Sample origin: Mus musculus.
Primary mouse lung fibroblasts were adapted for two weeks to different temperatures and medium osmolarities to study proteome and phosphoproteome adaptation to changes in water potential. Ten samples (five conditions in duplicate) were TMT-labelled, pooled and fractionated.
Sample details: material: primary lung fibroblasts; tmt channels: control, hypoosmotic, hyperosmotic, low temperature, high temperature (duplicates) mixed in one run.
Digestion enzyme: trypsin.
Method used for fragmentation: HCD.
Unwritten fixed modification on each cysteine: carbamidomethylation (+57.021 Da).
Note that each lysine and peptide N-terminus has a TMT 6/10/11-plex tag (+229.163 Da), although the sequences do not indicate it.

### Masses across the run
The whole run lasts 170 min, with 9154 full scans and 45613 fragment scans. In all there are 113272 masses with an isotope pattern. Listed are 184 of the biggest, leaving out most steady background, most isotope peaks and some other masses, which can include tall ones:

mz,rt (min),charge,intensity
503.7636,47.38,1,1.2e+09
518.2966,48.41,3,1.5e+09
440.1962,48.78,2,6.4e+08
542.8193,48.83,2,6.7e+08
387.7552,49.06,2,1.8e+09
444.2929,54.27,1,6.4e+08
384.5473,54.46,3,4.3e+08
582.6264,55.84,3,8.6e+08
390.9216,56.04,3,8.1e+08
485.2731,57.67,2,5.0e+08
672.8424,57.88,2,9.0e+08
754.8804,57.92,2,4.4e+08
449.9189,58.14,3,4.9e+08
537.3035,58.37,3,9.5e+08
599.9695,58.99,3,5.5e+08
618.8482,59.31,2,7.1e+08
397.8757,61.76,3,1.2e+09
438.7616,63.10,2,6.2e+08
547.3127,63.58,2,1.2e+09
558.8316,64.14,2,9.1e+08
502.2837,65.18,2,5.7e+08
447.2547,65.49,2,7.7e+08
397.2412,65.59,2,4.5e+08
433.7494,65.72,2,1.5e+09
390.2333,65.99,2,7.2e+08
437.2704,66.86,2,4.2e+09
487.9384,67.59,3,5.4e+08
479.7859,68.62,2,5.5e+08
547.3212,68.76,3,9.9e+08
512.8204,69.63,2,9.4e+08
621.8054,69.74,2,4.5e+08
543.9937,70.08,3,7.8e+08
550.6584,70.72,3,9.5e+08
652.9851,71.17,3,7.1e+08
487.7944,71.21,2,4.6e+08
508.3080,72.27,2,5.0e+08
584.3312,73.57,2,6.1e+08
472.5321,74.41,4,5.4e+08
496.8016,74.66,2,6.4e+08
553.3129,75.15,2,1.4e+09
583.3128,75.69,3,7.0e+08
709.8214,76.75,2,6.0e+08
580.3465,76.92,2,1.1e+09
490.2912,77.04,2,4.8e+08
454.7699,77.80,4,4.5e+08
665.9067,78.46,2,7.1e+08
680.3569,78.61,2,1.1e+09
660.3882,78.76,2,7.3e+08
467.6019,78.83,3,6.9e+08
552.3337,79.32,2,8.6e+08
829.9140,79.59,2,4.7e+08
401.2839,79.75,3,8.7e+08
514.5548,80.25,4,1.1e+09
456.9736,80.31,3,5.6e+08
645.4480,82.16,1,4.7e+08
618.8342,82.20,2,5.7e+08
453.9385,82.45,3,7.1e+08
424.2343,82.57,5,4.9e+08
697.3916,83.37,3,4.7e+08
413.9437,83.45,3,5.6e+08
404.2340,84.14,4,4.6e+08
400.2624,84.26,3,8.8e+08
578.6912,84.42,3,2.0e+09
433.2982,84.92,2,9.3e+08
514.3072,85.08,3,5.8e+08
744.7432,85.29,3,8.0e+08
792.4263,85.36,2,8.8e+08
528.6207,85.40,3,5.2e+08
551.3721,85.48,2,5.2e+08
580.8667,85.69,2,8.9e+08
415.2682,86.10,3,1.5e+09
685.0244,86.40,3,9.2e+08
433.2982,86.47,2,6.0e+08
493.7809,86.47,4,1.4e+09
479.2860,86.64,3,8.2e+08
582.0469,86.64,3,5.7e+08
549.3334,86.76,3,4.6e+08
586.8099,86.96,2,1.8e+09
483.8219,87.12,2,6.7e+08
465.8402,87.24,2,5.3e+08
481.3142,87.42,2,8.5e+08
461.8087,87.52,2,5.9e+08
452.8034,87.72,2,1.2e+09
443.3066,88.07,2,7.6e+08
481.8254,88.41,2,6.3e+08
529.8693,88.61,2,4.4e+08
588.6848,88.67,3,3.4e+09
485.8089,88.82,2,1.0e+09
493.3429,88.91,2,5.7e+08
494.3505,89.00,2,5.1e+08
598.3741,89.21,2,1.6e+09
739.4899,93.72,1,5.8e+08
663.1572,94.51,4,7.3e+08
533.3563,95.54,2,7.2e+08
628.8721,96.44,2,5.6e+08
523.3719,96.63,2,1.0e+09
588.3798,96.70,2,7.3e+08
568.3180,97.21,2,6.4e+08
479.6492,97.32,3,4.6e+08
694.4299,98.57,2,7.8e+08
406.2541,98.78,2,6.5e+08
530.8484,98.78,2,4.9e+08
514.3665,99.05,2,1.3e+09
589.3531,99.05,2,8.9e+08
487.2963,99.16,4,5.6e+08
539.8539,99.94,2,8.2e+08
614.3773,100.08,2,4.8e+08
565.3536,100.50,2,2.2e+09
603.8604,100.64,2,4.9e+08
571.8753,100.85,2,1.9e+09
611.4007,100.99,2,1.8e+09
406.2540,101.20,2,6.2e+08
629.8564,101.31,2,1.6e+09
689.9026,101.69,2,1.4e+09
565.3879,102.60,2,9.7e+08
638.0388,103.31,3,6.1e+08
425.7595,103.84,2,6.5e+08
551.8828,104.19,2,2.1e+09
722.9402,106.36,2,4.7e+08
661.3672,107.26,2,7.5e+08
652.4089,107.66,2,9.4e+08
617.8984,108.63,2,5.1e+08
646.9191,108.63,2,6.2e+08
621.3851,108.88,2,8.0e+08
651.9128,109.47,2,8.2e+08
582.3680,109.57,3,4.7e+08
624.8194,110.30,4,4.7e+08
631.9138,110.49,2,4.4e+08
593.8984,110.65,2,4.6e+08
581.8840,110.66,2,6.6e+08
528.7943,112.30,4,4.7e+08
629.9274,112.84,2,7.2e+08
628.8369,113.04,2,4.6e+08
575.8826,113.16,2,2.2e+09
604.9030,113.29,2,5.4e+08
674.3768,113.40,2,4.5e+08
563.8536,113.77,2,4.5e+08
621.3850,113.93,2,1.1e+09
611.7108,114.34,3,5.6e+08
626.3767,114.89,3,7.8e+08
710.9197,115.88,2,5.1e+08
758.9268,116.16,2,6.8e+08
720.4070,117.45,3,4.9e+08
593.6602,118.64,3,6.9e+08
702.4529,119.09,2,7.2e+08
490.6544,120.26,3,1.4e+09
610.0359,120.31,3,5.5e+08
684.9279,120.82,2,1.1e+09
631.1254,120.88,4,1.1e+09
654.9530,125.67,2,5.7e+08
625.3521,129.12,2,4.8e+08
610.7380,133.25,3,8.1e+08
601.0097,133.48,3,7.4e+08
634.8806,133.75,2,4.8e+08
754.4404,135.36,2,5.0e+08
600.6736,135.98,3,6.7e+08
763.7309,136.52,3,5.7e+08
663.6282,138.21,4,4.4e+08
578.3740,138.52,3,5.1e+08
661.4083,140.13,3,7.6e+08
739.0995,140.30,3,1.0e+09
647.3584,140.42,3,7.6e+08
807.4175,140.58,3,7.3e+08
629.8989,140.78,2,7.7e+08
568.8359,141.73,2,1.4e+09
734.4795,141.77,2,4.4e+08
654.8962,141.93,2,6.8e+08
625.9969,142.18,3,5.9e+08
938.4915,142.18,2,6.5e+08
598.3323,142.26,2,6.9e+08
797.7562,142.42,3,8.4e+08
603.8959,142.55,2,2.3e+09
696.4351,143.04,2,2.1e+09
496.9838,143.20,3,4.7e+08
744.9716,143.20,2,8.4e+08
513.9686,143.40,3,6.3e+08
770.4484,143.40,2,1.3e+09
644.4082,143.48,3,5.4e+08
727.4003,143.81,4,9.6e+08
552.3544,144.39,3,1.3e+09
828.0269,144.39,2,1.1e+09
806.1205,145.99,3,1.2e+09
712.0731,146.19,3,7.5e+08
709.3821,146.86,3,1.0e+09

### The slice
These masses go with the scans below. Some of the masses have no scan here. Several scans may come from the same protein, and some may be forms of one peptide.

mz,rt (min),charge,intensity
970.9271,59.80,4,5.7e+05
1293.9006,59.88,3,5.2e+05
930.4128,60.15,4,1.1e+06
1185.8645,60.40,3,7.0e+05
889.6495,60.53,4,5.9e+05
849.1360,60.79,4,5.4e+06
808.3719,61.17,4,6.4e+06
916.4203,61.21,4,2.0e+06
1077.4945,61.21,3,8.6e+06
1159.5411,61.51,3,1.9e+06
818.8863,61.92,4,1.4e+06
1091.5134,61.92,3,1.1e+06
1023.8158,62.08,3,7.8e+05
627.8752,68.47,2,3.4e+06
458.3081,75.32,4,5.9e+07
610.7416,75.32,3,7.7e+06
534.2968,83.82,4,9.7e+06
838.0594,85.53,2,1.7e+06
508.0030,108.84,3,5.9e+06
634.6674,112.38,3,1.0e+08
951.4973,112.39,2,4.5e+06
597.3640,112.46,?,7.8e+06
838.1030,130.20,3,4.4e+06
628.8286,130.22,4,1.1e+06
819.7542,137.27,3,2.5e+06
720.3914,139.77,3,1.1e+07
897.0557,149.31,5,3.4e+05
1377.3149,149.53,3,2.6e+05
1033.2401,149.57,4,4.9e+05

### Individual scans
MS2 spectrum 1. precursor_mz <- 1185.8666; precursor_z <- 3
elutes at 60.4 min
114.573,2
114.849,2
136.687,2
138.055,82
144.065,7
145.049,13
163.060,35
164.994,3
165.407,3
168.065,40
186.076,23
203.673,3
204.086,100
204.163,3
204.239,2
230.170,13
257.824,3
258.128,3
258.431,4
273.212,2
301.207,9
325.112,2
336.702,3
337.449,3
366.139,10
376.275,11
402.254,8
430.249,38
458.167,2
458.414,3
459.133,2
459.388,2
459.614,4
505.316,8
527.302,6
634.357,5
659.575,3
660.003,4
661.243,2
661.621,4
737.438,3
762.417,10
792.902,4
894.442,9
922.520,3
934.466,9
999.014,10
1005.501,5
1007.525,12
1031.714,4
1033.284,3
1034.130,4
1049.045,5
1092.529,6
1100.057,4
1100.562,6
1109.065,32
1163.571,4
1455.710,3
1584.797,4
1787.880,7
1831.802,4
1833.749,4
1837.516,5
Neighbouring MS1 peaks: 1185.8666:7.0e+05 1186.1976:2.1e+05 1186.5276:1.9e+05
Leading candidate: AEPPLN(HexNAc2Hex7)ASAGDQEEK via the M+1 peak
Match confidence: fairly high
Other possibilities: none close
Source protein: Hypoxia up-regulated protein 1 (Hyou1, Q9JKR6)
Assignments: 138.055 [HexNAc fragment oxonium], 144.065 [HexNAc fragment oxonium], 168.065 [HexNAc-2H2O oxonium], 186.076 [HexNAc-H2O oxonium], 204.086 [HexNAc oxonium], 230.170 [intact tag], 273.212 [a(1)], 301.207 [b(1)], 366.139 [HexHexNAc oxonium], 376.275 [y(1)], 402.254 [a(2)], 430.249 [b(2)], 505.316 [y(2)], 527.302 [b(3)], 634.357 [y(3)], 737.438 [b(5)], 762.417 [y(4)], 792.902 [y(13)(2+)], 922.520 [b(7)], 934.466 [y(6)], 1005.501 [y(7)], 1007.525 [Y0(2+)], 1092.529 [y(8)], 1109.065 [Y1(2+)], 1163.571 [y(9)], 1584.797 [y(13)]

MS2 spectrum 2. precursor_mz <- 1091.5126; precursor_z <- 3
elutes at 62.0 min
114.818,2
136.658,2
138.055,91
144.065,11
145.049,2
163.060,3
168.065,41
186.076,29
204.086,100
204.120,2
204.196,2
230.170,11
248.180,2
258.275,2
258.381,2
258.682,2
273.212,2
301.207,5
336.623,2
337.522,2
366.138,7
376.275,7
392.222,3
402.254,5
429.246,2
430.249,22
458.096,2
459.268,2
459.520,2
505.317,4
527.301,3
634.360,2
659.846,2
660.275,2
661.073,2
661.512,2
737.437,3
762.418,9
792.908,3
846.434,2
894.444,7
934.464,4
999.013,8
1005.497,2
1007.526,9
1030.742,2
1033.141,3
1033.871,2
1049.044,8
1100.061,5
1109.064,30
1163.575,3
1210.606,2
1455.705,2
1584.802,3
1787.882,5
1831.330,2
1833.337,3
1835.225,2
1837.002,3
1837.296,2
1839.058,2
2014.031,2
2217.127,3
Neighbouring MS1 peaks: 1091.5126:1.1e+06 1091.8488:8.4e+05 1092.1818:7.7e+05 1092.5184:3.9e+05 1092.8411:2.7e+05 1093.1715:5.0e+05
Leading candidate: AEPPLN(HexNAc3Hex4)ASAGDQEEK via the M+1 peak
Match confidence: fairly high
Other possibilities: none close
Source protein: Hypoxia up-regulated protein 1 (Hyou1, Q9JKR6)
Assignments: 138.055 [HexNAc fragment oxonium], 144.065 [HexNAc fragment oxonium], 168.065 [HexNAc-2H2O oxonium], 186.076 [HexNAc-H2O oxonium], 204.086 [HexNAc oxonium], 230.170 [intact tag], 273.212 [a(1)], 301.207 [b(1)], 366.138 [HexHexNAc oxonium], 376.275 [y(1)], 402.254 [a(2)], 430.249 [b(2)], 505.317 [y(2)], 527.301 [b(3)], 634.360 [y(3)], 737.437 [b(5)], 762.418 [y(4)], 792.908 [y(13)(2+)], 934.464 [y(6)], 1005.497 [y(7)], 1007.526 [Y0(2+)], 1109.064 [Y1(2+)], 1163.575 [y(9)], 1210.606 [Y2(2+)], 1584.802 [y(13)], 2014.031 [Y0], 2217.127 [Y1]

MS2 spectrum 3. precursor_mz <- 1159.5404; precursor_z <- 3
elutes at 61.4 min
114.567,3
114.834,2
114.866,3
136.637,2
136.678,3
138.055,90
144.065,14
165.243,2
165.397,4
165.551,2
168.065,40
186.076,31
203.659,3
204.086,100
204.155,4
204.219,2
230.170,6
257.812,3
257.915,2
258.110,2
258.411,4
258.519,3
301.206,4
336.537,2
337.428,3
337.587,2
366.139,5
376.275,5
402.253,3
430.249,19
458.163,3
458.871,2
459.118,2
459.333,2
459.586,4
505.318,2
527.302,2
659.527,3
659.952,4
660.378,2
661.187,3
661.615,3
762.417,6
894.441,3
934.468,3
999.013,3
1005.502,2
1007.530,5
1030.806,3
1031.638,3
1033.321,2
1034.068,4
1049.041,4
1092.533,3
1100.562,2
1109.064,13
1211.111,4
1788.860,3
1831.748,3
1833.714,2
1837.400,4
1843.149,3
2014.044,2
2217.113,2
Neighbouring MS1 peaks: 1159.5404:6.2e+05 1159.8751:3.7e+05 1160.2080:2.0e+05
Leading candidate: AEPPLN(HexNAc4Hex4)ASAGDQEEK via the M+2 peak
Match confidence: fairly high
Other possibilities: none close
Source protein: Hypoxia up-regulated protein 1 (Hyou1, Q9JKR6)
Assignments: 138.055 [HexNAc fragment oxonium], 144.065 [HexNAc fragment oxonium], 168.065 [HexNAc-2H2O oxonium], 186.076 [HexNAc-H2O oxonium], 204.086 [HexNAc oxonium], 230.170 [intact tag], 258.110 [int QE], 301.206 [b(1)], 366.139 [HexHexNAc oxonium], 376.275 [y(1)], 402.253 [a(2)], 430.249 [b(2)], 505.318 [y(2)], 527.302 [b(3)], 762.417 [y(4)], 934.468 [y(6)], 1005.502 [y(7)], 1007.530 [Y0(2+)], 1092.533 [y(8)], 1109.064 [Y1(2+)], 2014.044 [Y0], 2217.113 [Y1]

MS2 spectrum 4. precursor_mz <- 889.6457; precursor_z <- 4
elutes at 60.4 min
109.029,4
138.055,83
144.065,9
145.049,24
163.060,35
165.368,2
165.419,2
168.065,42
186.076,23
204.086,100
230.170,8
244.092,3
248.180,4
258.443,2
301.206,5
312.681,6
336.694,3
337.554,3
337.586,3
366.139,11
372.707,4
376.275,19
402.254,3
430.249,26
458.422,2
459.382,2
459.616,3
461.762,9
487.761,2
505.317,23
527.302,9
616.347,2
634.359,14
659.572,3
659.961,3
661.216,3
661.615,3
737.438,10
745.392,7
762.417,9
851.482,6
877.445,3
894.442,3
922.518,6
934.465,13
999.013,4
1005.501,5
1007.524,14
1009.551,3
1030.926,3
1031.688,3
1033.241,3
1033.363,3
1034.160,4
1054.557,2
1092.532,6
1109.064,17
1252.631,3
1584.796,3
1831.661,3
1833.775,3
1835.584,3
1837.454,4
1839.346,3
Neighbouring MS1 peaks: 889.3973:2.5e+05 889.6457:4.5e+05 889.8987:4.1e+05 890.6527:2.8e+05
Leading candidate: AEPPLN(HexNAc2Hex7)ASAGDQEEK via the M+1 peak
Match confidence: fairly high
Other possibilities: none close
Source protein: Hypoxia up-regulated protein 1 (Hyou1, Q9JKR6)
Assignments: 138.055 [HexNAc fragment oxonium], 144.065 [HexNAc fragment oxonium], 168.065 [HexNAc-2H2O oxonium], 186.076 [HexNAc-H2O oxonium], 204.086 [HexNAc oxonium], 230.170 [intact tag], 244.092 [int DQ], 301.206 [b(1)], 366.139 [HexHexNAc oxonium], 372.707 [y(4)-H2O(2+)], 376.275 [y(1)], 402.254 [a(2)], 430.249 [b(2)], 505.317 [y(2)], 527.302 [b(3)], 616.347 [y(3)-H2O], 634.359 [y(3)], 737.438 [b(5)], 745.392 [y(4)-NH3], 762.417 [y(4)], 851.482 [b(6)], 877.445 [y(5)], 922.518 [b(7)], 934.465 [y(6)], 1005.501 [y(7)], 1007.524 [Y0(2+)], 1009.551 [b(8)], 1092.532 [y(8)], 1109.064 [Y1(2+)], 1252.631 [b(11)], 1584.796 [y(13)]

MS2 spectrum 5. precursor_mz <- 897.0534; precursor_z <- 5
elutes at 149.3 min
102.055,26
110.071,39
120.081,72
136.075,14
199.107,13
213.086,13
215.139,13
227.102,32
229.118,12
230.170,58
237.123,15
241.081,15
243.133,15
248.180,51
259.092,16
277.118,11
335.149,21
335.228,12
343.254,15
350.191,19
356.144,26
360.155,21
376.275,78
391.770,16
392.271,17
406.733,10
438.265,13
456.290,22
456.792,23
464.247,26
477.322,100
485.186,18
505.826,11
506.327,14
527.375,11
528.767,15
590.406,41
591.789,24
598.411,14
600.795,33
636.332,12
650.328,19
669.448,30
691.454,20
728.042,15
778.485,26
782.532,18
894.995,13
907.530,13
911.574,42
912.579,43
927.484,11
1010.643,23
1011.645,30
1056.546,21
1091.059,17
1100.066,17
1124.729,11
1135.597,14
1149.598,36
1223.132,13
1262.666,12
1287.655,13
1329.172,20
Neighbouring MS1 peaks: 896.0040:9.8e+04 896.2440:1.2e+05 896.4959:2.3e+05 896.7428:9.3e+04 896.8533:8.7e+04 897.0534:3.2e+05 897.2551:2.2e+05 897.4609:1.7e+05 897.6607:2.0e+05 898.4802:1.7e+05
Leading candidate: AHFNLDESGVLSLDRVESVFETLVEDSPEEESTLTK via the M+1 peak
Match confidence: high
Other possibilities: none close
Source protein: Hypoxia up-regulated protein 1 (Hyou1, Q9JKR6)
Assignments: 102.055 [Imm-E], 110.071 [Imm-H], 120.081 [Imm-F], 199.107 [int PE-CO], 215.139 [int TL], 227.102 [int PE], 229.118 [int LD], 230.170 [intact tag], 241.081 [int EE-H2O], 259.092 [int EE], 277.118 [int FE], 350.191 [b(4)(2+)], 356.144 [int PEE], 376.275 [y(1)], 406.733 [b(5)(2+)], 438.265 [b(2)], 464.247 [b(6)(2+)], 477.322 [y(2)], 485.186 [int PEEE], 528.767 [b(7)(2+)], 590.406 [y(3)], 591.789 [b(9)-H2O(2+)], 600.795 [b(9)(2+)], 650.328 [b(10)(2+)], 691.454 [y(4)], 778.485 [y(5)], 907.530 [y(6)], 927.484 [b(6)], 1091.059 [b(18)-H2O(2+)], 1100.066 [b(18)(2+)], 1149.598 [b(19)(2+)], 1223.132 [b(20)(2+)], 1262.666 [y(9)], 1287.655 [b(21)(2+)], 1329.172 [b(22)-H2O(2+)]

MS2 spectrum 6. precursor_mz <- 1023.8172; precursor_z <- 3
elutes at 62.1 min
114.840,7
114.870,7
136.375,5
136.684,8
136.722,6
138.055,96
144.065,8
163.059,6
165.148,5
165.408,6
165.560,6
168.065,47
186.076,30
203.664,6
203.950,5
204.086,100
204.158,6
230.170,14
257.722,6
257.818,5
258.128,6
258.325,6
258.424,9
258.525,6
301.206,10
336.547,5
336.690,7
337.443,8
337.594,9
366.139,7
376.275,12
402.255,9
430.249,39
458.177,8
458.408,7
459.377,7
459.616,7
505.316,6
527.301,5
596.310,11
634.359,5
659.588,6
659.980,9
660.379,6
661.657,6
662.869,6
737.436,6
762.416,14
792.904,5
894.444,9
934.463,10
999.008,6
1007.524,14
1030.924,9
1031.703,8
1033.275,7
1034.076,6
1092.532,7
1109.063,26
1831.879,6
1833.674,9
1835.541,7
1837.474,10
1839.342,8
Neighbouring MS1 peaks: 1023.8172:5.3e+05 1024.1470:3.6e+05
Leading candidate: AEPPLN(HexNAc2Hex4)ASAGDQEEK via the M+1 peak
Match confidence: fairly high
Other possibilities: none close
Source protein: Hypoxia up-regulated protein 1 (Hyou1, Q9JKR6)
Assignments: 138.055 [HexNAc fragment oxonium], 144.065 [HexNAc fragment oxonium], 168.065 [HexNAc-2H2O oxonium], 186.076 [HexNAc-H2O oxonium], 204.086 [HexNAc oxonium], 230.170 [intact tag], 301.206 [b(1)], 366.139 [HexHexNAc oxonium], 376.275 [y(1)], 402.255 [a(2)], 430.249 [b(2)], 505.316 [y(2)], 527.301 [b(3)], 634.359 [y(3)], 737.436 [b(5)], 762.416 [y(4)], 792.904 [y(13)(2+)], 934.463 [y(6)], 1007.524 [Y0(2+)], 1092.532 [y(8)], 1109.063 [Y1(2+)]

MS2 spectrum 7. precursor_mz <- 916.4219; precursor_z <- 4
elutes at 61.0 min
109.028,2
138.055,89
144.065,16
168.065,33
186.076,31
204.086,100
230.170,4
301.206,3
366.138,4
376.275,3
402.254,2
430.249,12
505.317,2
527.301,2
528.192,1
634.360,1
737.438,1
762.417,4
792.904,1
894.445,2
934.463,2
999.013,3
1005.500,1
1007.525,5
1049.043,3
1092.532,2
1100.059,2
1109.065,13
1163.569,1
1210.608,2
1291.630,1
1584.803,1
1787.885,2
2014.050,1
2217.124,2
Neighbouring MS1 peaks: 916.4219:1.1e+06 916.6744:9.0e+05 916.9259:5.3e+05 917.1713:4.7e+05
Leading candidate: AEPPLNASAGDQEEK, glycosylated (about 1648 Da of glycan, composition uncertain), taking the precursor as the M+1 isotope peak
Match confidence: fairly high
Other possibilities: none close
Source protein: Hypoxia up-regulated protein 1 (Hyou1, Q9JKR6)
Assignments: 138.055 [HexNAc fragment oxonium], 144.065 [HexNAc fragment oxonium], 168.065 [HexNAc-2H2O oxonium], 186.076 [HexNAc-H2O oxonium], 204.086 [HexNAc oxonium], 230.170 [intact tag], 301.206 [b(1)], 366.138 [HexHexNAc oxonium], 376.275 [y(1)], 402.254 [a(2)], 430.249 [b(2)], 505.317 [y(2)], 527.301 [b(3)], 528.192 [Hex2HexNAc oxonium], 634.360 [y(3)], 737.438 [b(5)], 762.417 [y(4)], 792.904 [y(13)(2+)], 934.463 [y(6)], 1005.500 [y(7)], 1007.525 [Y0(2+)], 1092.532 [y(8)], 1109.065 [Y1(2+)], 1163.569 [y(9)], 1210.608 [Y2(2+)], 1291.630 [Y3(2+)], 1584.803 [y(13)], 2014.050 [Y0], 2217.124 [Y1]

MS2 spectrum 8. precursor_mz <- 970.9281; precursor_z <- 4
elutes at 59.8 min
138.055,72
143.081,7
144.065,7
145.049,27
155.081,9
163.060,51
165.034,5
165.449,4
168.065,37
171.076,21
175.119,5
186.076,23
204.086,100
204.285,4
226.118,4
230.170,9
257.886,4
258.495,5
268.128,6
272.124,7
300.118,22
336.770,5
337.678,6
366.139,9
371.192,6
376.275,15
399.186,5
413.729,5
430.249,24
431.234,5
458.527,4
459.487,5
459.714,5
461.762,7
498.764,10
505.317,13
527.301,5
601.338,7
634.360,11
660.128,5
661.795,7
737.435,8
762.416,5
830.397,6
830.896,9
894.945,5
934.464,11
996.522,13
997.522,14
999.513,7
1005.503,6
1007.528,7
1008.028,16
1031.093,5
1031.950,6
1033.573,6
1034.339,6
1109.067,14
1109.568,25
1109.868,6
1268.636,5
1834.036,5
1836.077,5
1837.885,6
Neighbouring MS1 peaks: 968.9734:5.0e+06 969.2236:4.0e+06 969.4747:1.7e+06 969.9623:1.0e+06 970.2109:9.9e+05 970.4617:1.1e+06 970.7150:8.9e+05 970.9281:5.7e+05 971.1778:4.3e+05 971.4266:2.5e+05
Leading candidate: AEPPLN(HexNAc2Hex9)ASAGDQEEK via the M+2 peak
Match confidence: fairly high
Other possibilities: none close
Source protein: Hypoxia up-regulated protein 1 (Hyou1, Q9JKR6)
Assignments: 138.055 [HexNAc fragment oxonium], 144.065 [HexNAc fragment oxonium], 168.065 [HexNAc-2H2O oxonium], 186.076 [HexNAc-H2O oxonium], 204.086 [HexNAc oxonium], 230.170 [intact tag], 366.139 [HexHexNAc oxonium], 376.275 [y(1)], 430.249 [b(2)], 505.317 [y(2)], 527.301 [b(3)], 634.360 [y(3)], 737.435 [b(5)], 762.416 [y(4)], 934.464 [y(6)], 1005.503 [y(7)], 1007.528 [Y0(2+)], 1008.028 [Y0(2+)+i], 1109.067 [Y1(2+)], 1109.568 [Y1(2+)+i]

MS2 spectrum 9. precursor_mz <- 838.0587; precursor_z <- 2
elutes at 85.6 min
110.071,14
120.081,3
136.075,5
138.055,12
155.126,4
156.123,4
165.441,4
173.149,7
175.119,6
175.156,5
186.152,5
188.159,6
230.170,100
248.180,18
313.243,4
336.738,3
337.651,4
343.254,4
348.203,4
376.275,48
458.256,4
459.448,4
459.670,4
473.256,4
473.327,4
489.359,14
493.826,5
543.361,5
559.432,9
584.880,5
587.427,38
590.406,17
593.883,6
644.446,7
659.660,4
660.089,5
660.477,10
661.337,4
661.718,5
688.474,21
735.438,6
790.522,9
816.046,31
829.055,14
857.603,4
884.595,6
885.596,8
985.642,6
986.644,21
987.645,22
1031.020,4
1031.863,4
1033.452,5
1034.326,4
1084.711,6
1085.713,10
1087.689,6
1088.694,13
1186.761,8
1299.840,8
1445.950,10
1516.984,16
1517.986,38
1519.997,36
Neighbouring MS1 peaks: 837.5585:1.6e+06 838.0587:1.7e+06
Leading candidate: KTPVTVTLK via the M+1 peak
Match confidence: high
Other possibilities: none close
Source protein: Hypoxia up-regulated protein 1 (Hyou1, Q9JKR6)
Assignments: 230.170 [intact tag], 376.275 [y(1)], 489.359 [y(2)], 493.826 [y(7)(2+)], 559.432 [a(1)], 587.427 [b(1)], 590.406 [y(3)], 660.477 [a(2)], 688.474 [b(2)], 790.522 [y(5)], 884.595 [b(4)], 885.596 [b(4)+i], 985.642 [b(5)], 986.644 [y(7)], 987.645 [y(7)+i], 1084.711 [b(6)], 1085.713 [b(6)+i], 1087.689 [y(8)], 1088.694 [y(8)+i]

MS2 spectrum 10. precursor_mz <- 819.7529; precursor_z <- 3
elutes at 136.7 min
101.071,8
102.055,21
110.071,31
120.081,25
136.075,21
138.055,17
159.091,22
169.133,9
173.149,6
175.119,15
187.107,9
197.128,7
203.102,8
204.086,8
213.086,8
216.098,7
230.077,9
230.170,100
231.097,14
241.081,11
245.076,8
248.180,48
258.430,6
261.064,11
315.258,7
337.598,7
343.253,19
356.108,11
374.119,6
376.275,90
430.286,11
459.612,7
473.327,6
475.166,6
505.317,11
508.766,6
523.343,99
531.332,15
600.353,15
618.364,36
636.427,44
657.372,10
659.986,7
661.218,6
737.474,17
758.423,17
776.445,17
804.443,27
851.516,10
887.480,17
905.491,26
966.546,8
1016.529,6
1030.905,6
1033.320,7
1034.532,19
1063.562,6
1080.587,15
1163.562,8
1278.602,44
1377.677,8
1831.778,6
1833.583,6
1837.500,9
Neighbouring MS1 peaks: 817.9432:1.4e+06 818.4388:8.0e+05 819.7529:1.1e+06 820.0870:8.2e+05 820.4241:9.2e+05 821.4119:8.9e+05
Leading candidate: LSTSWTEEDVNDNTLFK
Match confidence: high
Other possibilities: none close
Source protein: Follistatin (Fst, P47931)
Assignments: 102.055 [Imm-E], 120.081 [Imm-F], 159.091 [Imm-W], 203.102 [int TE-CO], 213.086 [int TE-H2O], 216.098 [int NT], 230.077 [int ND], 230.170 [intact tag], 231.097 [int TE], 245.076 [int ED], 315.258 [a(1)], 343.253 [b(1)], 356.108 [int EED-H2O], 374.119 [int EED], 376.275 [y(1)], 430.286 [b(2)], 475.166 [int TEED], 523.343 [y(2)], 531.332 [b(3)], 600.353 [b(4)-H2O], 618.364 [b(4)], 636.427 [y(3)], 737.474 [y(4)], 776.445 [a(5)], 804.443 [b(5)], 851.516 [y(5)], 887.480 [b(6)-H2O], 905.491 [b(6)], 966.546 [y(6)], 1016.529 [b(7)-H2O], 1034.532 [b(7)], 1063.562 [y(7)-NH3], 1080.587 [y(7)], 1278.602 [b(9)], 1377.677 [b(10)]

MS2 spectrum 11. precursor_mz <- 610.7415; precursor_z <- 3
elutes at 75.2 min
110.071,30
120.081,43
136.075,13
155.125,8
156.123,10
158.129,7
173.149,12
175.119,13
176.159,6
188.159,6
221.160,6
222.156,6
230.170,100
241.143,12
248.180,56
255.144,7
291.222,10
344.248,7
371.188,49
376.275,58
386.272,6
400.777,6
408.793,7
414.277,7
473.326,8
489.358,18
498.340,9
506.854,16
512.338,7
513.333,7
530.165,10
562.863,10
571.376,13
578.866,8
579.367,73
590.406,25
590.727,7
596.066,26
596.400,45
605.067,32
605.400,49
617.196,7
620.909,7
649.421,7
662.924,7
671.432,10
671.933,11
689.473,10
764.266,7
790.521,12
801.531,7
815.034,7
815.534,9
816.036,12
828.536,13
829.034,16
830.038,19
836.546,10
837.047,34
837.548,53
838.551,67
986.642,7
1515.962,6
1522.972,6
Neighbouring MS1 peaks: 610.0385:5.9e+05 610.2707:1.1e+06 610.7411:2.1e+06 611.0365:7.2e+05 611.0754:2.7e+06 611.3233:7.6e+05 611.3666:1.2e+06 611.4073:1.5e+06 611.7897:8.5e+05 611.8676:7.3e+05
Leading candidate: RKTPVTVTLK
Match confidence: high
Other possibilities: none close
Source protein: Hypoxia up-regulated protein 1 (Hyou1, Q9JKR6)
Assignments: 230.170 [intact tag], 376.275 [y(1)], 386.272 [b(1)], 414.277 [b(3)-NH3(2+)], 489.358 [y(2)], 512.338 [b(5)-NH3(2+)], 562.863 [b(6)-NH3(2+)], 571.376 [b(6)(2+)], 590.406 [y(3)], 605.067 [prec-NH3(3+)], 605.400 [prec-NH3(3+)+i], 620.909 [b(7)(2+)], 662.924 [b(8)-NH3(2+)], 671.432 [b(8)(2+)], 671.933 [b(8)(2+)+i], 689.473 [y(4)], 790.521 [y(5)], 986.642 [y(7)]

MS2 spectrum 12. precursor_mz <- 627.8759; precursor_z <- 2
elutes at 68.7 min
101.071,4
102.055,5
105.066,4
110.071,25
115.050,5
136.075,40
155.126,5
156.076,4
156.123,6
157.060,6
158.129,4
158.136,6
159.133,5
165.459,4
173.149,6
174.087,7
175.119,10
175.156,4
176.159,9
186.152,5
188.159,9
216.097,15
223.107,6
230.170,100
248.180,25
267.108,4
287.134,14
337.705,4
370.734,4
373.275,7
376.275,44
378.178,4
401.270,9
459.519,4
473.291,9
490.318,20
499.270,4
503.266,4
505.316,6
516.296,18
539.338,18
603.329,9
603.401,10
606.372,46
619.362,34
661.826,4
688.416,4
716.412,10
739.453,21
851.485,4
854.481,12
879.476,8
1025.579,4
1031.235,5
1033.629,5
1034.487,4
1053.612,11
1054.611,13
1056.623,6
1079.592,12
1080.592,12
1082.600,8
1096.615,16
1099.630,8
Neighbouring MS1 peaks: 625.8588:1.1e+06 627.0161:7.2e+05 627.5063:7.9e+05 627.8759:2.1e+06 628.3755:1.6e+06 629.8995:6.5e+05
Leading candidate: ASQSIYK
Match confidence: very low
Other possibilities: none close
Source protein: Immunoglobulin kappa variable 5-37 (Igkv5-37, A0A140T8N4), if the peptide is right
Assignments: 101.071 [Imm-Q], 136.075 [Imm-Y], 230.170 [intact tag], 376.275 [y(1)], 499.270 [b(3)-NH3], 516.296 [b(3)], 539.338 [y(2)], 603.329 [b(4)], 619.362 [prec-NH3(2+)], 688.416 [a(5)], 716.412 [b(5)], 739.453 [y(4)], 851.485 [a(6)], 879.476 [b(6)]

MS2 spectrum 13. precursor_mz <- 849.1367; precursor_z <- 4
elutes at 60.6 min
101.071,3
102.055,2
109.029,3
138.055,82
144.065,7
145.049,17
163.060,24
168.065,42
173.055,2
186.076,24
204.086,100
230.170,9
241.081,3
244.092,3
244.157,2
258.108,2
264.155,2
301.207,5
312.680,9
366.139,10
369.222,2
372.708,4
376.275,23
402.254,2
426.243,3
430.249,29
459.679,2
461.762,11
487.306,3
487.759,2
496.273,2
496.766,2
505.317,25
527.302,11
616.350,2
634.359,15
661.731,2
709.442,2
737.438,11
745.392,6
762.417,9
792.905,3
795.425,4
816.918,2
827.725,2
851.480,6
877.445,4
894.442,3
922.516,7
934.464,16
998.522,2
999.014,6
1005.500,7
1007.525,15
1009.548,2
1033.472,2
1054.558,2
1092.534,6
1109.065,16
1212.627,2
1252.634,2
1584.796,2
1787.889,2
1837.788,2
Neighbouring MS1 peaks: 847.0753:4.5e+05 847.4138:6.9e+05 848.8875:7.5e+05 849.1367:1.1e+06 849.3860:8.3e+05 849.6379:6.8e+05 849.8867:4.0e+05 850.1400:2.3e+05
Leading candidate: AEPPLN(HexNAc2Hex6)ASAGDQEEK via the M+1 peak
Match confidence: fairly high
Other possibilities: none close
Source protein: Hypoxia up-regulated protein 1 (Hyou1, Q9JKR6)
Assignments: 101.071 [Imm-Q], 102.055 [Imm-E], 138.055 [HexNAc fragment oxonium], 144.065 [HexNAc fragment oxonium], 168.065 [HexNAc-2H2O oxonium], 173.055 [int GD], 186.076 [HexNAc-H2O oxonium], 204.086 [HexNAc oxonium], 230.170 [intact tag], 244.092 [int DQ], 244.157 [y(2)-H2O(2+)], 258.108 [int QE], 301.207 [b(1)], 366.139 [HexHexNAc oxonium], 372.708 [y(4)-H2O(2+)], 376.275 [y(1)], 402.254 [a(2)], 430.249 [b(2)], 487.306 [y(2)-H2O], 505.317 [y(2)], 527.302 [b(3)], 616.350 [y(3)-H2O], 634.359 [y(3)], 709.442 [a(5)], 737.438 [b(5)], 745.392 [y(4)-NH3], 762.417 [y(4)], 792.905 [y(13)(2+)], 851.480 [b(6)], 877.445 [y(5)], 922.516 [b(7)], 934.464 [y(6)], 1005.500 [y(7)], 1007.525 [Y0(2+)], 1009.548 [b(8)], 1092.534 [y(8)], 1109.065 [Y1(2+)], 1252.634 [b(11)], 1584.796 [y(13)]

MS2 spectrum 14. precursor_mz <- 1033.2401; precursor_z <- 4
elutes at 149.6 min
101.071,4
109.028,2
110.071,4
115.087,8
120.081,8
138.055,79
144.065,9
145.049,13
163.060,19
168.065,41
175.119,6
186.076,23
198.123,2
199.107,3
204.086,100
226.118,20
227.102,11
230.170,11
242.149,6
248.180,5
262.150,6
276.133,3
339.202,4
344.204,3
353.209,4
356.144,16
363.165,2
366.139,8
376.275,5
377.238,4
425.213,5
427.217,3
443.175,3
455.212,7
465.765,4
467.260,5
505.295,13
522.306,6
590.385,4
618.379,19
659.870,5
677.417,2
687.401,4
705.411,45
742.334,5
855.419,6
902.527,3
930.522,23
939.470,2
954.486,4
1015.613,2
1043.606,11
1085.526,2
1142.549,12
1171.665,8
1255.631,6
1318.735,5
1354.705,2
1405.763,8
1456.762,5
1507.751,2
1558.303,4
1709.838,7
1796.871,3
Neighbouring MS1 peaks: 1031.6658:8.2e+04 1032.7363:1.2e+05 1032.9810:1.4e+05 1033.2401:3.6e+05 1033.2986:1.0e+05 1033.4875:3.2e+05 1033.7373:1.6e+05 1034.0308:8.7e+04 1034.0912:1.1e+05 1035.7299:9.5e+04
Leading candidate: unidentified

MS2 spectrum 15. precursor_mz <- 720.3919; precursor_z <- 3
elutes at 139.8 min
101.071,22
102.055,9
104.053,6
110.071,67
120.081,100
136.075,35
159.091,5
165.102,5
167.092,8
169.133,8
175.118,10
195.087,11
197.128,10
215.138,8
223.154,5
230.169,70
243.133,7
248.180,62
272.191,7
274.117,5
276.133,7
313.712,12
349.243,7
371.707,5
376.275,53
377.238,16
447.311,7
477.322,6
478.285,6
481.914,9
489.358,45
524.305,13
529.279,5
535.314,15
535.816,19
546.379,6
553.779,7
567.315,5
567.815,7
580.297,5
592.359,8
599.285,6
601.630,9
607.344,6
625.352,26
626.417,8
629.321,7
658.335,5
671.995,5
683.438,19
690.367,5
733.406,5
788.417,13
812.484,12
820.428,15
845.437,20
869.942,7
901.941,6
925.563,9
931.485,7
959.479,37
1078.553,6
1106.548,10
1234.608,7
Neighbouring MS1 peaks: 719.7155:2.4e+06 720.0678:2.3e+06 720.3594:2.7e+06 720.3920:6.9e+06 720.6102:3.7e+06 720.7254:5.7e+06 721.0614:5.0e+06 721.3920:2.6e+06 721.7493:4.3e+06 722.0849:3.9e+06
Leading candidate: FFTYGNFQLEGHLK
Match confidence: high
Other possibilities: none close
Source protein: Presequence protease, mitochondrial (Pitrm1, Q8K411)
Assignments: 101.071 [Imm-Q], 102.055 [Imm-E], 110.071 [Imm-H], 120.081 [Imm-F], 136.075 [Imm-Y], 167.092 [int GH-CO], 195.087 [int GH], 215.138 [int LE-CO], 230.169 [intact tag], 243.133 [int LE], 276.133 [int FQ], 313.712 [y(3)(2+)], 349.243 [a(1)], 376.275 [y(1)], 377.238 [b(1)], 489.358 [y(2)], 524.305 [b(2)], 607.344 [b(3)-H2O], 625.352 [b(3)], 626.417 [y(3)], 683.438 [y(4)], 788.417 [b(4)], 812.484 [y(5)], 845.437 [b(5)], 925.563 [y(6)], 931.485 [a(6)], 959.479 [b(6)], 1078.553 [a(7)], 1106.548 [b(7)], 1234.608 [b(8)]

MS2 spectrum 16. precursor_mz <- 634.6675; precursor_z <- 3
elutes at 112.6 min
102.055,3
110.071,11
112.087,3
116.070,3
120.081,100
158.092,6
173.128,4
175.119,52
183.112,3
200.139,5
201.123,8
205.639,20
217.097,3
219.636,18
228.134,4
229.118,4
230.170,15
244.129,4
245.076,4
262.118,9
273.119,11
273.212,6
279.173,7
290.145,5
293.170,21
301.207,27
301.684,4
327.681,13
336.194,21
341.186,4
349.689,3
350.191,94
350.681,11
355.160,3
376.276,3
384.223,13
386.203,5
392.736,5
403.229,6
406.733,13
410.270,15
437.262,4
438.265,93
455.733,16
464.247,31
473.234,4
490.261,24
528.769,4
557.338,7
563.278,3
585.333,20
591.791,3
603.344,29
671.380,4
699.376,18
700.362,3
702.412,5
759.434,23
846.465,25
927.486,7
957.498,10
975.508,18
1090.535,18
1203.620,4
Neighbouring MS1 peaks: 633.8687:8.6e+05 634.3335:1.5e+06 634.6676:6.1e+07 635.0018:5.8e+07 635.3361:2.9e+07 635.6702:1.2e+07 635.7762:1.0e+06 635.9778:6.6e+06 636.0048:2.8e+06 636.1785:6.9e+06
Leading candidate: AHFNLDESGVLSLDR
Match confidence: high
Other possibilities: none close
Source protein: Hypoxia up-regulated protein 1 (Hyou1, Q9JKR6)
Assignments: 102.055 [Imm-E], 110.071 [Imm-H], 112.087 [Imm-R-NH3], 120.081 [Imm-F], 158.092 [y(1)-NH3], 173.128 [int LS-CO], 175.119 [y(1)], 183.112 [int LS-H2O], 200.139 [int NL-CO], 201.123 [int LS], 219.636 [b(2)(2+)], 228.134 [int NL], 229.118 [int LD], 230.170 [intact tag], 244.129 [int SGV], 245.076 [int DE], 262.118 [int FN], 273.119 [y(2)-NH3], 273.212 [a(1)], 290.145 [y(2)], 293.170 [b(3)(2+)], 301.207 [b(1)], 341.186 [b(4)-H2O(2+)], 350.191 [b(4)(2+)], 386.203 [y(3)-NH3], 403.229 [y(3)], 406.733 [b(5)(2+)], 410.270 [a(2)], 438.265 [b(2)], 455.733 [b(6)-NH3(2+)], 464.247 [b(6)(2+)], 473.234 [y(4)-NH3], 490.261 [y(4)], 528.769 [b(7)(2+)], 557.338 [a(3)], 563.278 [b(8)-H2O(2+)], 585.333 [b(3)], 591.791 [b(9)-H2O(2+)], 603.344 [y(5)], 671.380 [a(4)], 699.376 [b(4)], 702.412 [y(6)], 759.434 [y(7)], 846.465 [y(8)], 927.486 [b(6)], 957.498 [y(9)-H2O], 975.508 [y(9)], 1090.535 [y(10)], 1203.620 [y(11)]

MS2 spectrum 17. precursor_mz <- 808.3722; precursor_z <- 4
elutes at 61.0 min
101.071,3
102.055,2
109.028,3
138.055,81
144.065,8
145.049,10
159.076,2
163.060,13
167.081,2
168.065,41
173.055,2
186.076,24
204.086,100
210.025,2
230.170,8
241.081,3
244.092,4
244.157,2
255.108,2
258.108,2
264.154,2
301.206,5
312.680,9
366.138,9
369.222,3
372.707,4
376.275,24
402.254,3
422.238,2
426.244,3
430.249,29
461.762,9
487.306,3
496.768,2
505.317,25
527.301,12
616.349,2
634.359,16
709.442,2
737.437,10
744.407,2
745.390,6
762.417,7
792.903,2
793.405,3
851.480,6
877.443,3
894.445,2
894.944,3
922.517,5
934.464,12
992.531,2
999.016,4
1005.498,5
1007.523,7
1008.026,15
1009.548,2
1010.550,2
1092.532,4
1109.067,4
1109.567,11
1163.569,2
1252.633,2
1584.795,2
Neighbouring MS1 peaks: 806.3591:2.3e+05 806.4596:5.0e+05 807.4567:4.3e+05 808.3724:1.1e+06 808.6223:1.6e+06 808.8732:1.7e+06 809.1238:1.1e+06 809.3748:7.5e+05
Leading candidate: AEPPLN(HexNAc2Hex5)ASAGDQEEK
Match confidence: fairly high
Other possibilities: none close
Source protein: Hypoxia up-regulated protein 1 (Hyou1, Q9JKR6)
Assignments: 101.071 [Imm-Q], 102.055 [Imm-E], 138.055 [HexNAc fragment oxonium], 144.065 [HexNAc fragment oxonium], 159.076 [int AS], 168.065 [HexNAc-2H2O oxonium], 173.055 [int GD], 186.076 [HexNAc-H2O oxonium], 204.086 [HexNAc oxonium], 230.170 [intact tag], 244.092 [int DQ], 244.157 [y(2)-H2O(2+)], 258.108 [int QE], 301.206 [b(1)], 366.138 [HexHexNAc oxonium], 372.707 [y(4)-H2O(2+)], 376.275 [y(1)], 402.254 [a(2)], 422.238 [int PPLN], 430.249 [b(2)], 487.306 [y(2)-H2O], 505.317 [y(2)], 527.301 [b(3)], 616.349 [y(3)-H2O], 634.359 [y(3)], 709.442 [a(5)], 737.437 [b(5)], 744.407 [y(4)-H2O], 745.390 [y(4)-NH3], 762.417 [y(4)], 792.903 [y(13)(2+)], 793.405 [y(13)(2+)+i], 851.480 [b(6)], 877.443 [y(5)], 922.517 [b(7)], 934.464 [y(6)], 992.531 [b(8)-NH3], 1005.498 [y(7)], 1007.523 [Y0(2+)], 1008.026 [Y0(2+)+i], 1009.548 [b(8)], 1010.550 [b(8)+i], 1092.532 [y(8)], 1109.067 [Y1(2+)], 1163.569 [y(9)], 1252.633 [b(11)], 1584.795 [y(13)]

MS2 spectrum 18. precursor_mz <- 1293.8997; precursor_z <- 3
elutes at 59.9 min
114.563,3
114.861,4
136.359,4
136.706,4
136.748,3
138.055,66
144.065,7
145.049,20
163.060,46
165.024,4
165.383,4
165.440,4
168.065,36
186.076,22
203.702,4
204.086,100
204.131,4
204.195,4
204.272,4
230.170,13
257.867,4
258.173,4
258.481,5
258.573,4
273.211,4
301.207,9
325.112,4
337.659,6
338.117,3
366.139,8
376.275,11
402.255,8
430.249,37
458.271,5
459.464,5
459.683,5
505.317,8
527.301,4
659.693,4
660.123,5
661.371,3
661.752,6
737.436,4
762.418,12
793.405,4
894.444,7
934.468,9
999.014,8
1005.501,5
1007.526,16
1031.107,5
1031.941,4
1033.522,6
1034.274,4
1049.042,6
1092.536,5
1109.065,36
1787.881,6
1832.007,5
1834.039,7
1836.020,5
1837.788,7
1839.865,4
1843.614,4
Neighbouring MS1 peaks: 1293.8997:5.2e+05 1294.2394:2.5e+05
Leading candidate: AEPPLN(HexNAc2Hex9)ASAGDQEEK via the M+1 peak
Match confidence: fairly high
Other possibilities: none close
Source protein: Hypoxia up-regulated protein 1 (Hyou1, Q9JKR6)
Assignments: 138.055 [HexNAc fragment oxonium], 144.065 [HexNAc fragment oxonium], 168.065 [HexNAc-2H2O oxonium], 186.076 [HexNAc-H2O oxonium], 204.086 [HexNAc oxonium], 230.170 [intact tag], 273.211 [a(1)], 301.207 [b(1)], 366.139 [HexHexNAc oxonium], 376.275 [y(1)], 402.255 [a(2)], 430.249 [b(2)], 505.317 [y(2)], 527.301 [b(3)], 737.436 [b(5)], 762.418 [y(4)], 934.468 [y(6)], 1005.501 [y(7)], 1007.526 [Y0(2+)], 1092.536 [y(8)], 1109.065 [Y1(2+)]

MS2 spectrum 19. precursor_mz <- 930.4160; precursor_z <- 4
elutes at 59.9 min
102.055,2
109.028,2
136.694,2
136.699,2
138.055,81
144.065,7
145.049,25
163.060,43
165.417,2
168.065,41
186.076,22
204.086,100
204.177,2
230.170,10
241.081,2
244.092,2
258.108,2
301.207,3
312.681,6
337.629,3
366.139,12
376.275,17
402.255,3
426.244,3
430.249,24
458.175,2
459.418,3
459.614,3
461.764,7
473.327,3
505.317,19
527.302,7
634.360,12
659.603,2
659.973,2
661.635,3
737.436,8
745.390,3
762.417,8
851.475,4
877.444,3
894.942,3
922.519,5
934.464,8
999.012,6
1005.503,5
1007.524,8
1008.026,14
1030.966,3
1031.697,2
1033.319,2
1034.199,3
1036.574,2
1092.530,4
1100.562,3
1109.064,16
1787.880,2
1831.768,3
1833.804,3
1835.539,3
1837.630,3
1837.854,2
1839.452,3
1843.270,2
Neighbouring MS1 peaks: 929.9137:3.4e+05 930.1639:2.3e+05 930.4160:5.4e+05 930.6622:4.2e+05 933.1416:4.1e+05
Leading candidate: AEPPLN(HexNAc2Hex8)ASAGDQEEK via the M+2 peak
Match confidence: fairly high
Other possibilities: none close
Source protein: Hypoxia up-regulated protein 1 (Hyou1, Q9JKR6)
Assignments: 102.055 [Imm-E], 138.055 [HexNAc fragment oxonium], 144.065 [HexNAc fragment oxonium], 168.065 [HexNAc-2H2O oxonium], 186.076 [HexNAc-H2O oxonium], 204.086 [HexNAc oxonium], 230.170 [intact tag], 244.092 [int DQ], 258.108 [int QE], 301.207 [b(1)], 366.139 [HexHexNAc oxonium], 376.275 [y(1)], 402.255 [a(2)], 430.249 [b(2)], 505.317 [y(2)], 527.302 [b(3)], 634.360 [y(3)], 737.436 [b(5)], 745.390 [y(4)-NH3], 762.417 [y(4)], 851.475 [b(6)], 877.444 [y(5)], 922.519 [b(7)], 934.464 [y(6)], 1005.503 [y(7)], 1007.524 [Y0(2+)], 1008.026 [Y0(2+)+i], 1092.530 [y(8)], 1109.064 [Y1(2+)]

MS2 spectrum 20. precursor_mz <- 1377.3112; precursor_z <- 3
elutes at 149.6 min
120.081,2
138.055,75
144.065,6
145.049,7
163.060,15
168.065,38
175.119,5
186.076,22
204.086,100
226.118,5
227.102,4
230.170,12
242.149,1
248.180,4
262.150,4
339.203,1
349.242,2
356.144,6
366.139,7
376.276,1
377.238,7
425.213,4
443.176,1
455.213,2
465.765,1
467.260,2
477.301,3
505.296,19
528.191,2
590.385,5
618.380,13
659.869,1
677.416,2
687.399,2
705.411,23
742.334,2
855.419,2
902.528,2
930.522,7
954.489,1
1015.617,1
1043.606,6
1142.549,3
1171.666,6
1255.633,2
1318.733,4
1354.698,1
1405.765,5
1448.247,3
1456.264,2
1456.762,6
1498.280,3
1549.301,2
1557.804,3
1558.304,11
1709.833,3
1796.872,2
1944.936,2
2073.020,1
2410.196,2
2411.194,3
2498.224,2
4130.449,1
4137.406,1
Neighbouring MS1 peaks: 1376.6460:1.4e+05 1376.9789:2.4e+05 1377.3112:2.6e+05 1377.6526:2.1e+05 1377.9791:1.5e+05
Leading candidate: FQISPQLQFSPEEVLGMVLNYSR with an N-glycan of about 1216 Da, composition not settled, taking the precursor as the M+2 isotope peak
Match confidence: fairly high
Other possibilities: none close
Source protein: Hypoxia up-regulated protein 1 (Hyou1, Q9JKR6)
Assignments: 120.081 [Imm-F], 138.055 [HexNAc fragment oxonium], 144.065 [HexNAc fragment oxonium], 168.065 [HexNAc-2H2O oxonium], 175.119 [y(1)], 186.076 [HexNAc-H2O oxonium], 204.086 [HexNAc oxonium], 226.118 [int PQ], 227.102 [int PE], 230.170 [intact tag], 242.149 [int QI], 262.150 [y(2)], 339.203 [int PQL], 349.242 [a(1)], 356.144 [int PEE], 366.139 [HexHexNAc oxonium], 377.238 [b(1)], 425.213 [y(3)], 443.176 [int SPEE], 455.213 [int PEEV], 467.260 [int PQLQ], 477.301 [a(2)], 505.296 [b(2)], 528.191 [Hex2HexNAc oxonium], 590.385 [a(3)], 618.380 [b(3)], 677.416 [a(4)], 687.399 [b(4)-H2O], 705.411 [b(4)], 902.528 [a(6)], 930.522 [b(6)], 1015.617 [a(7)], 1043.606 [b(7)], 1171.666 [b(8)], 1318.733 [b(9)], 1405.765 [b(10)], 1456.264 [Y0(2+)], 1557.804 [Y1(2+)], 1558.304 [Y1(2+)+i]

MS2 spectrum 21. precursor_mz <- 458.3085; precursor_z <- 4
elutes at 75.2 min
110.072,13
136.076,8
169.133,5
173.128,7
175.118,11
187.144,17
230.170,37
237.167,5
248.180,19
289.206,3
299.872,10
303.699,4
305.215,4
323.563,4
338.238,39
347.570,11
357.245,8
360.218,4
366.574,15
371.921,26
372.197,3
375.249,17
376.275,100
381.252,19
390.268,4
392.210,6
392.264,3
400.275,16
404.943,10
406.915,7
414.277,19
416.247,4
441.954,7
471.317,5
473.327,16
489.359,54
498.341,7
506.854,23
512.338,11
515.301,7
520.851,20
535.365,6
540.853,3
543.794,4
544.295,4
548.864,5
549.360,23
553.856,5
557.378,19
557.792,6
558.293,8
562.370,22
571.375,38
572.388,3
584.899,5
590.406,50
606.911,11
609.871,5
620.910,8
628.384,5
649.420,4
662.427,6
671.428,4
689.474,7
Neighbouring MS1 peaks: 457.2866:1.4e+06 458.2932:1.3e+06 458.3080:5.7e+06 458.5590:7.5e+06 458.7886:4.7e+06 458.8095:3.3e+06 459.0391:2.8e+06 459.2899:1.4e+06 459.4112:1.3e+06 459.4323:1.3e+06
The same neutral mass as scan 11, in a different charge state and at about the same time. The peaks in common include scan 11's b(6)(2+), b(7)(2+), b(8)(2+), y(1), y(2), y(3) and y(4).
Leading candidate: RKTPVTVTLK
Match confidence: high
Other possibilities: none close
Source protein: Hypoxia up-regulated protein 1 (Hyou1, Q9JKR6)
Assignments: 230.170 [intact tag], 347.570 [b(5)(3+)], 376.275 [y(1)], 381.252 [b(6)(3+)], 414.277 [b(7)(3+)], 471.317 [b(4)(2+)], 489.359 [y(2)], 512.338 [b(5)-NH3(2+)], 520.851 [b(5)(2+)], 562.370 [b(6)-H2O(2+)], 571.375 [b(6)(2+)], 590.406 [y(3)], 620.910 [b(7)(2+)], 662.427 [b(8)-H2O(2+)], 671.428 [b(8)(2+)], 689.474 [y(4)]

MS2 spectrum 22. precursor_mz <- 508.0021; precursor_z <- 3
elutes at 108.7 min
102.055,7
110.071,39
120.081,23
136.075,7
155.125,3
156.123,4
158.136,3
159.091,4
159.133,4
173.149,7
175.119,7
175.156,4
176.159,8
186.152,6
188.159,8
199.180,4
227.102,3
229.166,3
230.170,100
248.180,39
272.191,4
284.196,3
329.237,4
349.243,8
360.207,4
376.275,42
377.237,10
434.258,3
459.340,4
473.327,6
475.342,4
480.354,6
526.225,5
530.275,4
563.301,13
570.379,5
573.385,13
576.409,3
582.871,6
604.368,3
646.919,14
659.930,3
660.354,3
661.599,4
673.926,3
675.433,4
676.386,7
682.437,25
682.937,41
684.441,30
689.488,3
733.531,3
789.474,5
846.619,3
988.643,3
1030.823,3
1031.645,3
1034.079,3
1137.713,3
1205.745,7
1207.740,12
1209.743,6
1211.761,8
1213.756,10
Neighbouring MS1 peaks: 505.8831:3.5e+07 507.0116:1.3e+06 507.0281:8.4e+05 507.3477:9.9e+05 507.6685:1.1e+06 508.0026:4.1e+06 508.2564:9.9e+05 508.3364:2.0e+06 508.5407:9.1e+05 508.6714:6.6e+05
Leading candidate: FVEAIKK
Match confidence: medium
Other possibilities: none close
Source protein: Rho GTPase-activating protein 15 (Arhgap15, Q811M1), if the peptide is right
Assignments: 102.055 [Imm-E], 120.081 [Imm-F], 230.170 [intact tag], 349.243 [a(1)], 376.275 [y(1)], 377.237 [b(1)], 573.385 [y(6)(2+)], 676.386 [b(4)], 733.531 [y(2)], 789.474 [b(5)], 846.619 [y(3)]

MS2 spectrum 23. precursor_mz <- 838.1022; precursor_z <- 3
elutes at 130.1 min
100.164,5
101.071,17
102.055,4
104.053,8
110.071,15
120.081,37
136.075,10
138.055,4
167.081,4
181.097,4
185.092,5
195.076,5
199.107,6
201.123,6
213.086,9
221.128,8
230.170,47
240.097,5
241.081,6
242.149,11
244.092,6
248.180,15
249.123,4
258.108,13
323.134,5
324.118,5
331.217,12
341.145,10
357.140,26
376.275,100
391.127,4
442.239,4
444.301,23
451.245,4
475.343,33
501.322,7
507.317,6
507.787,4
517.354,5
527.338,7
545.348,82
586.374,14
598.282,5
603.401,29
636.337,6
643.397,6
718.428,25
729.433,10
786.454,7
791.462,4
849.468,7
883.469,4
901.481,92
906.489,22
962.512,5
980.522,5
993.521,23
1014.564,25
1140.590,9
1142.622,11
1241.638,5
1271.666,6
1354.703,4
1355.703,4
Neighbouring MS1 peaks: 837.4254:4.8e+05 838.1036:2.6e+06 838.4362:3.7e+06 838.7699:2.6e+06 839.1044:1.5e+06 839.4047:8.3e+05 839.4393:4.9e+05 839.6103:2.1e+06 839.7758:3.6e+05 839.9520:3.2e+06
Leading candidate: TLTPSGDLQETFSGMDQVK
Match confidence: high
Other possibilities: none close
Source protein: Presequence protease, mitochondrial (Pitrm1, Q8K411)
Assignments: 101.071 [Imm-Q], 102.055 [Imm-E], 104.053 [Imm-M], 120.081 [Imm-F], 167.081 [int PS-H2O], 181.097 [int TP-H2O], 185.092 [int PS], 199.107 [int TP], 221.128 [int TF-CO], 230.170 [intact tag], 240.097 [int QE-H2O], 242.149 [int LQ], 244.092 [int DQ], 249.123 [int TF], 258.108 [int QE], 331.217 [b(1)], 357.140 [int PSGD], 376.275 [y(1)], 391.127 [int SGMD], 444.301 [b(2)], 475.343 [y(2)], 517.354 [a(3)], 527.338 [b(3)-H2O], 545.348 [b(3)], 586.374 [y(3)-NH3], 598.282 [int PSGDLQ], 603.401 [y(3)], 718.428 [y(4)], 729.433 [b(5)], 786.454 [b(6)], 849.468 [y(5)], 883.469 [b(7)-H2O], 901.481 [b(7)], 906.489 [y(6)], 993.521 [y(7)], 1014.564 [b(8)], 1140.590 [y(8)], 1142.622 [b(9)], 1241.638 [y(9)], 1271.666 [b(10)], 1354.703 [b(11)-H2O], 1355.703 [b(11)-H2O+i]

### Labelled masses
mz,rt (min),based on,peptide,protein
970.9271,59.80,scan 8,AEPPLN(HexNAc2Hex9)ASAGDQEEK via the M+2 peak,Hyou1
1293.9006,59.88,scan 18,AEPPLN(HexNAc2Hex9)ASAGDQEEK via the M+1 peak,Hyou1
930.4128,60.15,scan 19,AEPPLN(HexNAc2Hex8)ASAGDQEEK via the M+2 peak,Hyou1
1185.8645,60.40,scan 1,AEPPLN(HexNAc2Hex7)ASAGDQEEK via the M+1 peak,Hyou1
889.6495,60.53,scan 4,AEPPLN(HexNAc2Hex7)ASAGDQEEK via the M+1 peak,Hyou1
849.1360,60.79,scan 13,AEPPLN(HexNAc2Hex6)ASAGDQEEK via the M+1 peak,Hyou1
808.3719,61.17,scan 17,AEPPLN(HexNAc2Hex5)ASAGDQEEK,Hyou1
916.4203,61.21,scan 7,"AEPPLNASAGDQEEK, glycosylated (about 1648 Da of glycan, composition uncertain), taking the precursor as the M+1 isotope peak",Hyou1
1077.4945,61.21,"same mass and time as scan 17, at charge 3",AEPPLN(HexNAc2Hex5)ASAGDQEEK,Hyou1
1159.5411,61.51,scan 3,AEPPLN(HexNAc4Hex4)ASAGDQEEK via the M+2 peak,Hyou1
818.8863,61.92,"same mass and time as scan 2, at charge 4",AEPPLN(HexNAc3Hex4)ASAGDQEEK via the M+1 peak,Hyou1
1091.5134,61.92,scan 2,AEPPLN(HexNAc3Hex4)ASAGDQEEK via the M+1 peak,Hyou1
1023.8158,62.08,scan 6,AEPPLN(HexNAc2Hex4)ASAGDQEEK via the M+1 peak,Hyou1
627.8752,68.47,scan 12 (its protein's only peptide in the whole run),ASQSIYK (only a guess),"Igkv5-37, if the peptide is right (rests on one peptide)"
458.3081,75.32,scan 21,RKTPVTVTLK,Hyou1
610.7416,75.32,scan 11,RKTPVTVTLK,Hyou1
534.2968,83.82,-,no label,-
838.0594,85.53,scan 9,KTPVTVTLK via the M+1 peak,Hyou1
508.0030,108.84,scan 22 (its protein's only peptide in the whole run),FVEAIKK (uncertain),"Arhgap15, if the peptide is right (rests on one peptide)"
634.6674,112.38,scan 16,AHFNLDESGVLSLDR,Hyou1
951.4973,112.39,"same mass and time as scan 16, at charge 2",AHFNLDESGVLSLDR,Hyou1
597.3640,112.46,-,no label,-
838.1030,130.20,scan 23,TLTPSGDLQETFSGMDQVK,Pitrm1
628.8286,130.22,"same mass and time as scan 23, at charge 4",TLTPSGDLQETFSGMDQVK,Pitrm1
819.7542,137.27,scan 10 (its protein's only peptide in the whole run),LSTSWTEEDVNDNTLFK,Fst (rests on one peptide)
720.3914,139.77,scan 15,FFTYGNFQLEGHLK,Pitrm1
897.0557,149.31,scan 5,AHFNLDESGVLSLDRVESVFETLVEDSPEEESTLTK via the M+1 peak,Hyou1
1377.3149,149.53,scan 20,"FQISPQLQFSPEEVLGMVLNYSR plus an N-glycan near 1216 Da; its composition is open, taking the precursor as the M+2 isotope peak",Hyou1
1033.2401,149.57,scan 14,no label,-

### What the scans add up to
- Scans 1, 2, 3, 4, 5, 6, 7, 8, 9, 11, 13, 16, 17, 18, 19, 20 and 21: 6 peptides of Hypoxia up-regulated protein 1 (Hyou1, Q9JKR6). These scans cover residues 66-75, 136-158, 541-576 and 926-940 of its 999 residues.
- Scans 15 and 23: 2 peptides of Presequence protease, mitochondrial (Pitrm1, Q8K411). These scans cover residues 265-278 and 729-747 of its 1036 residues.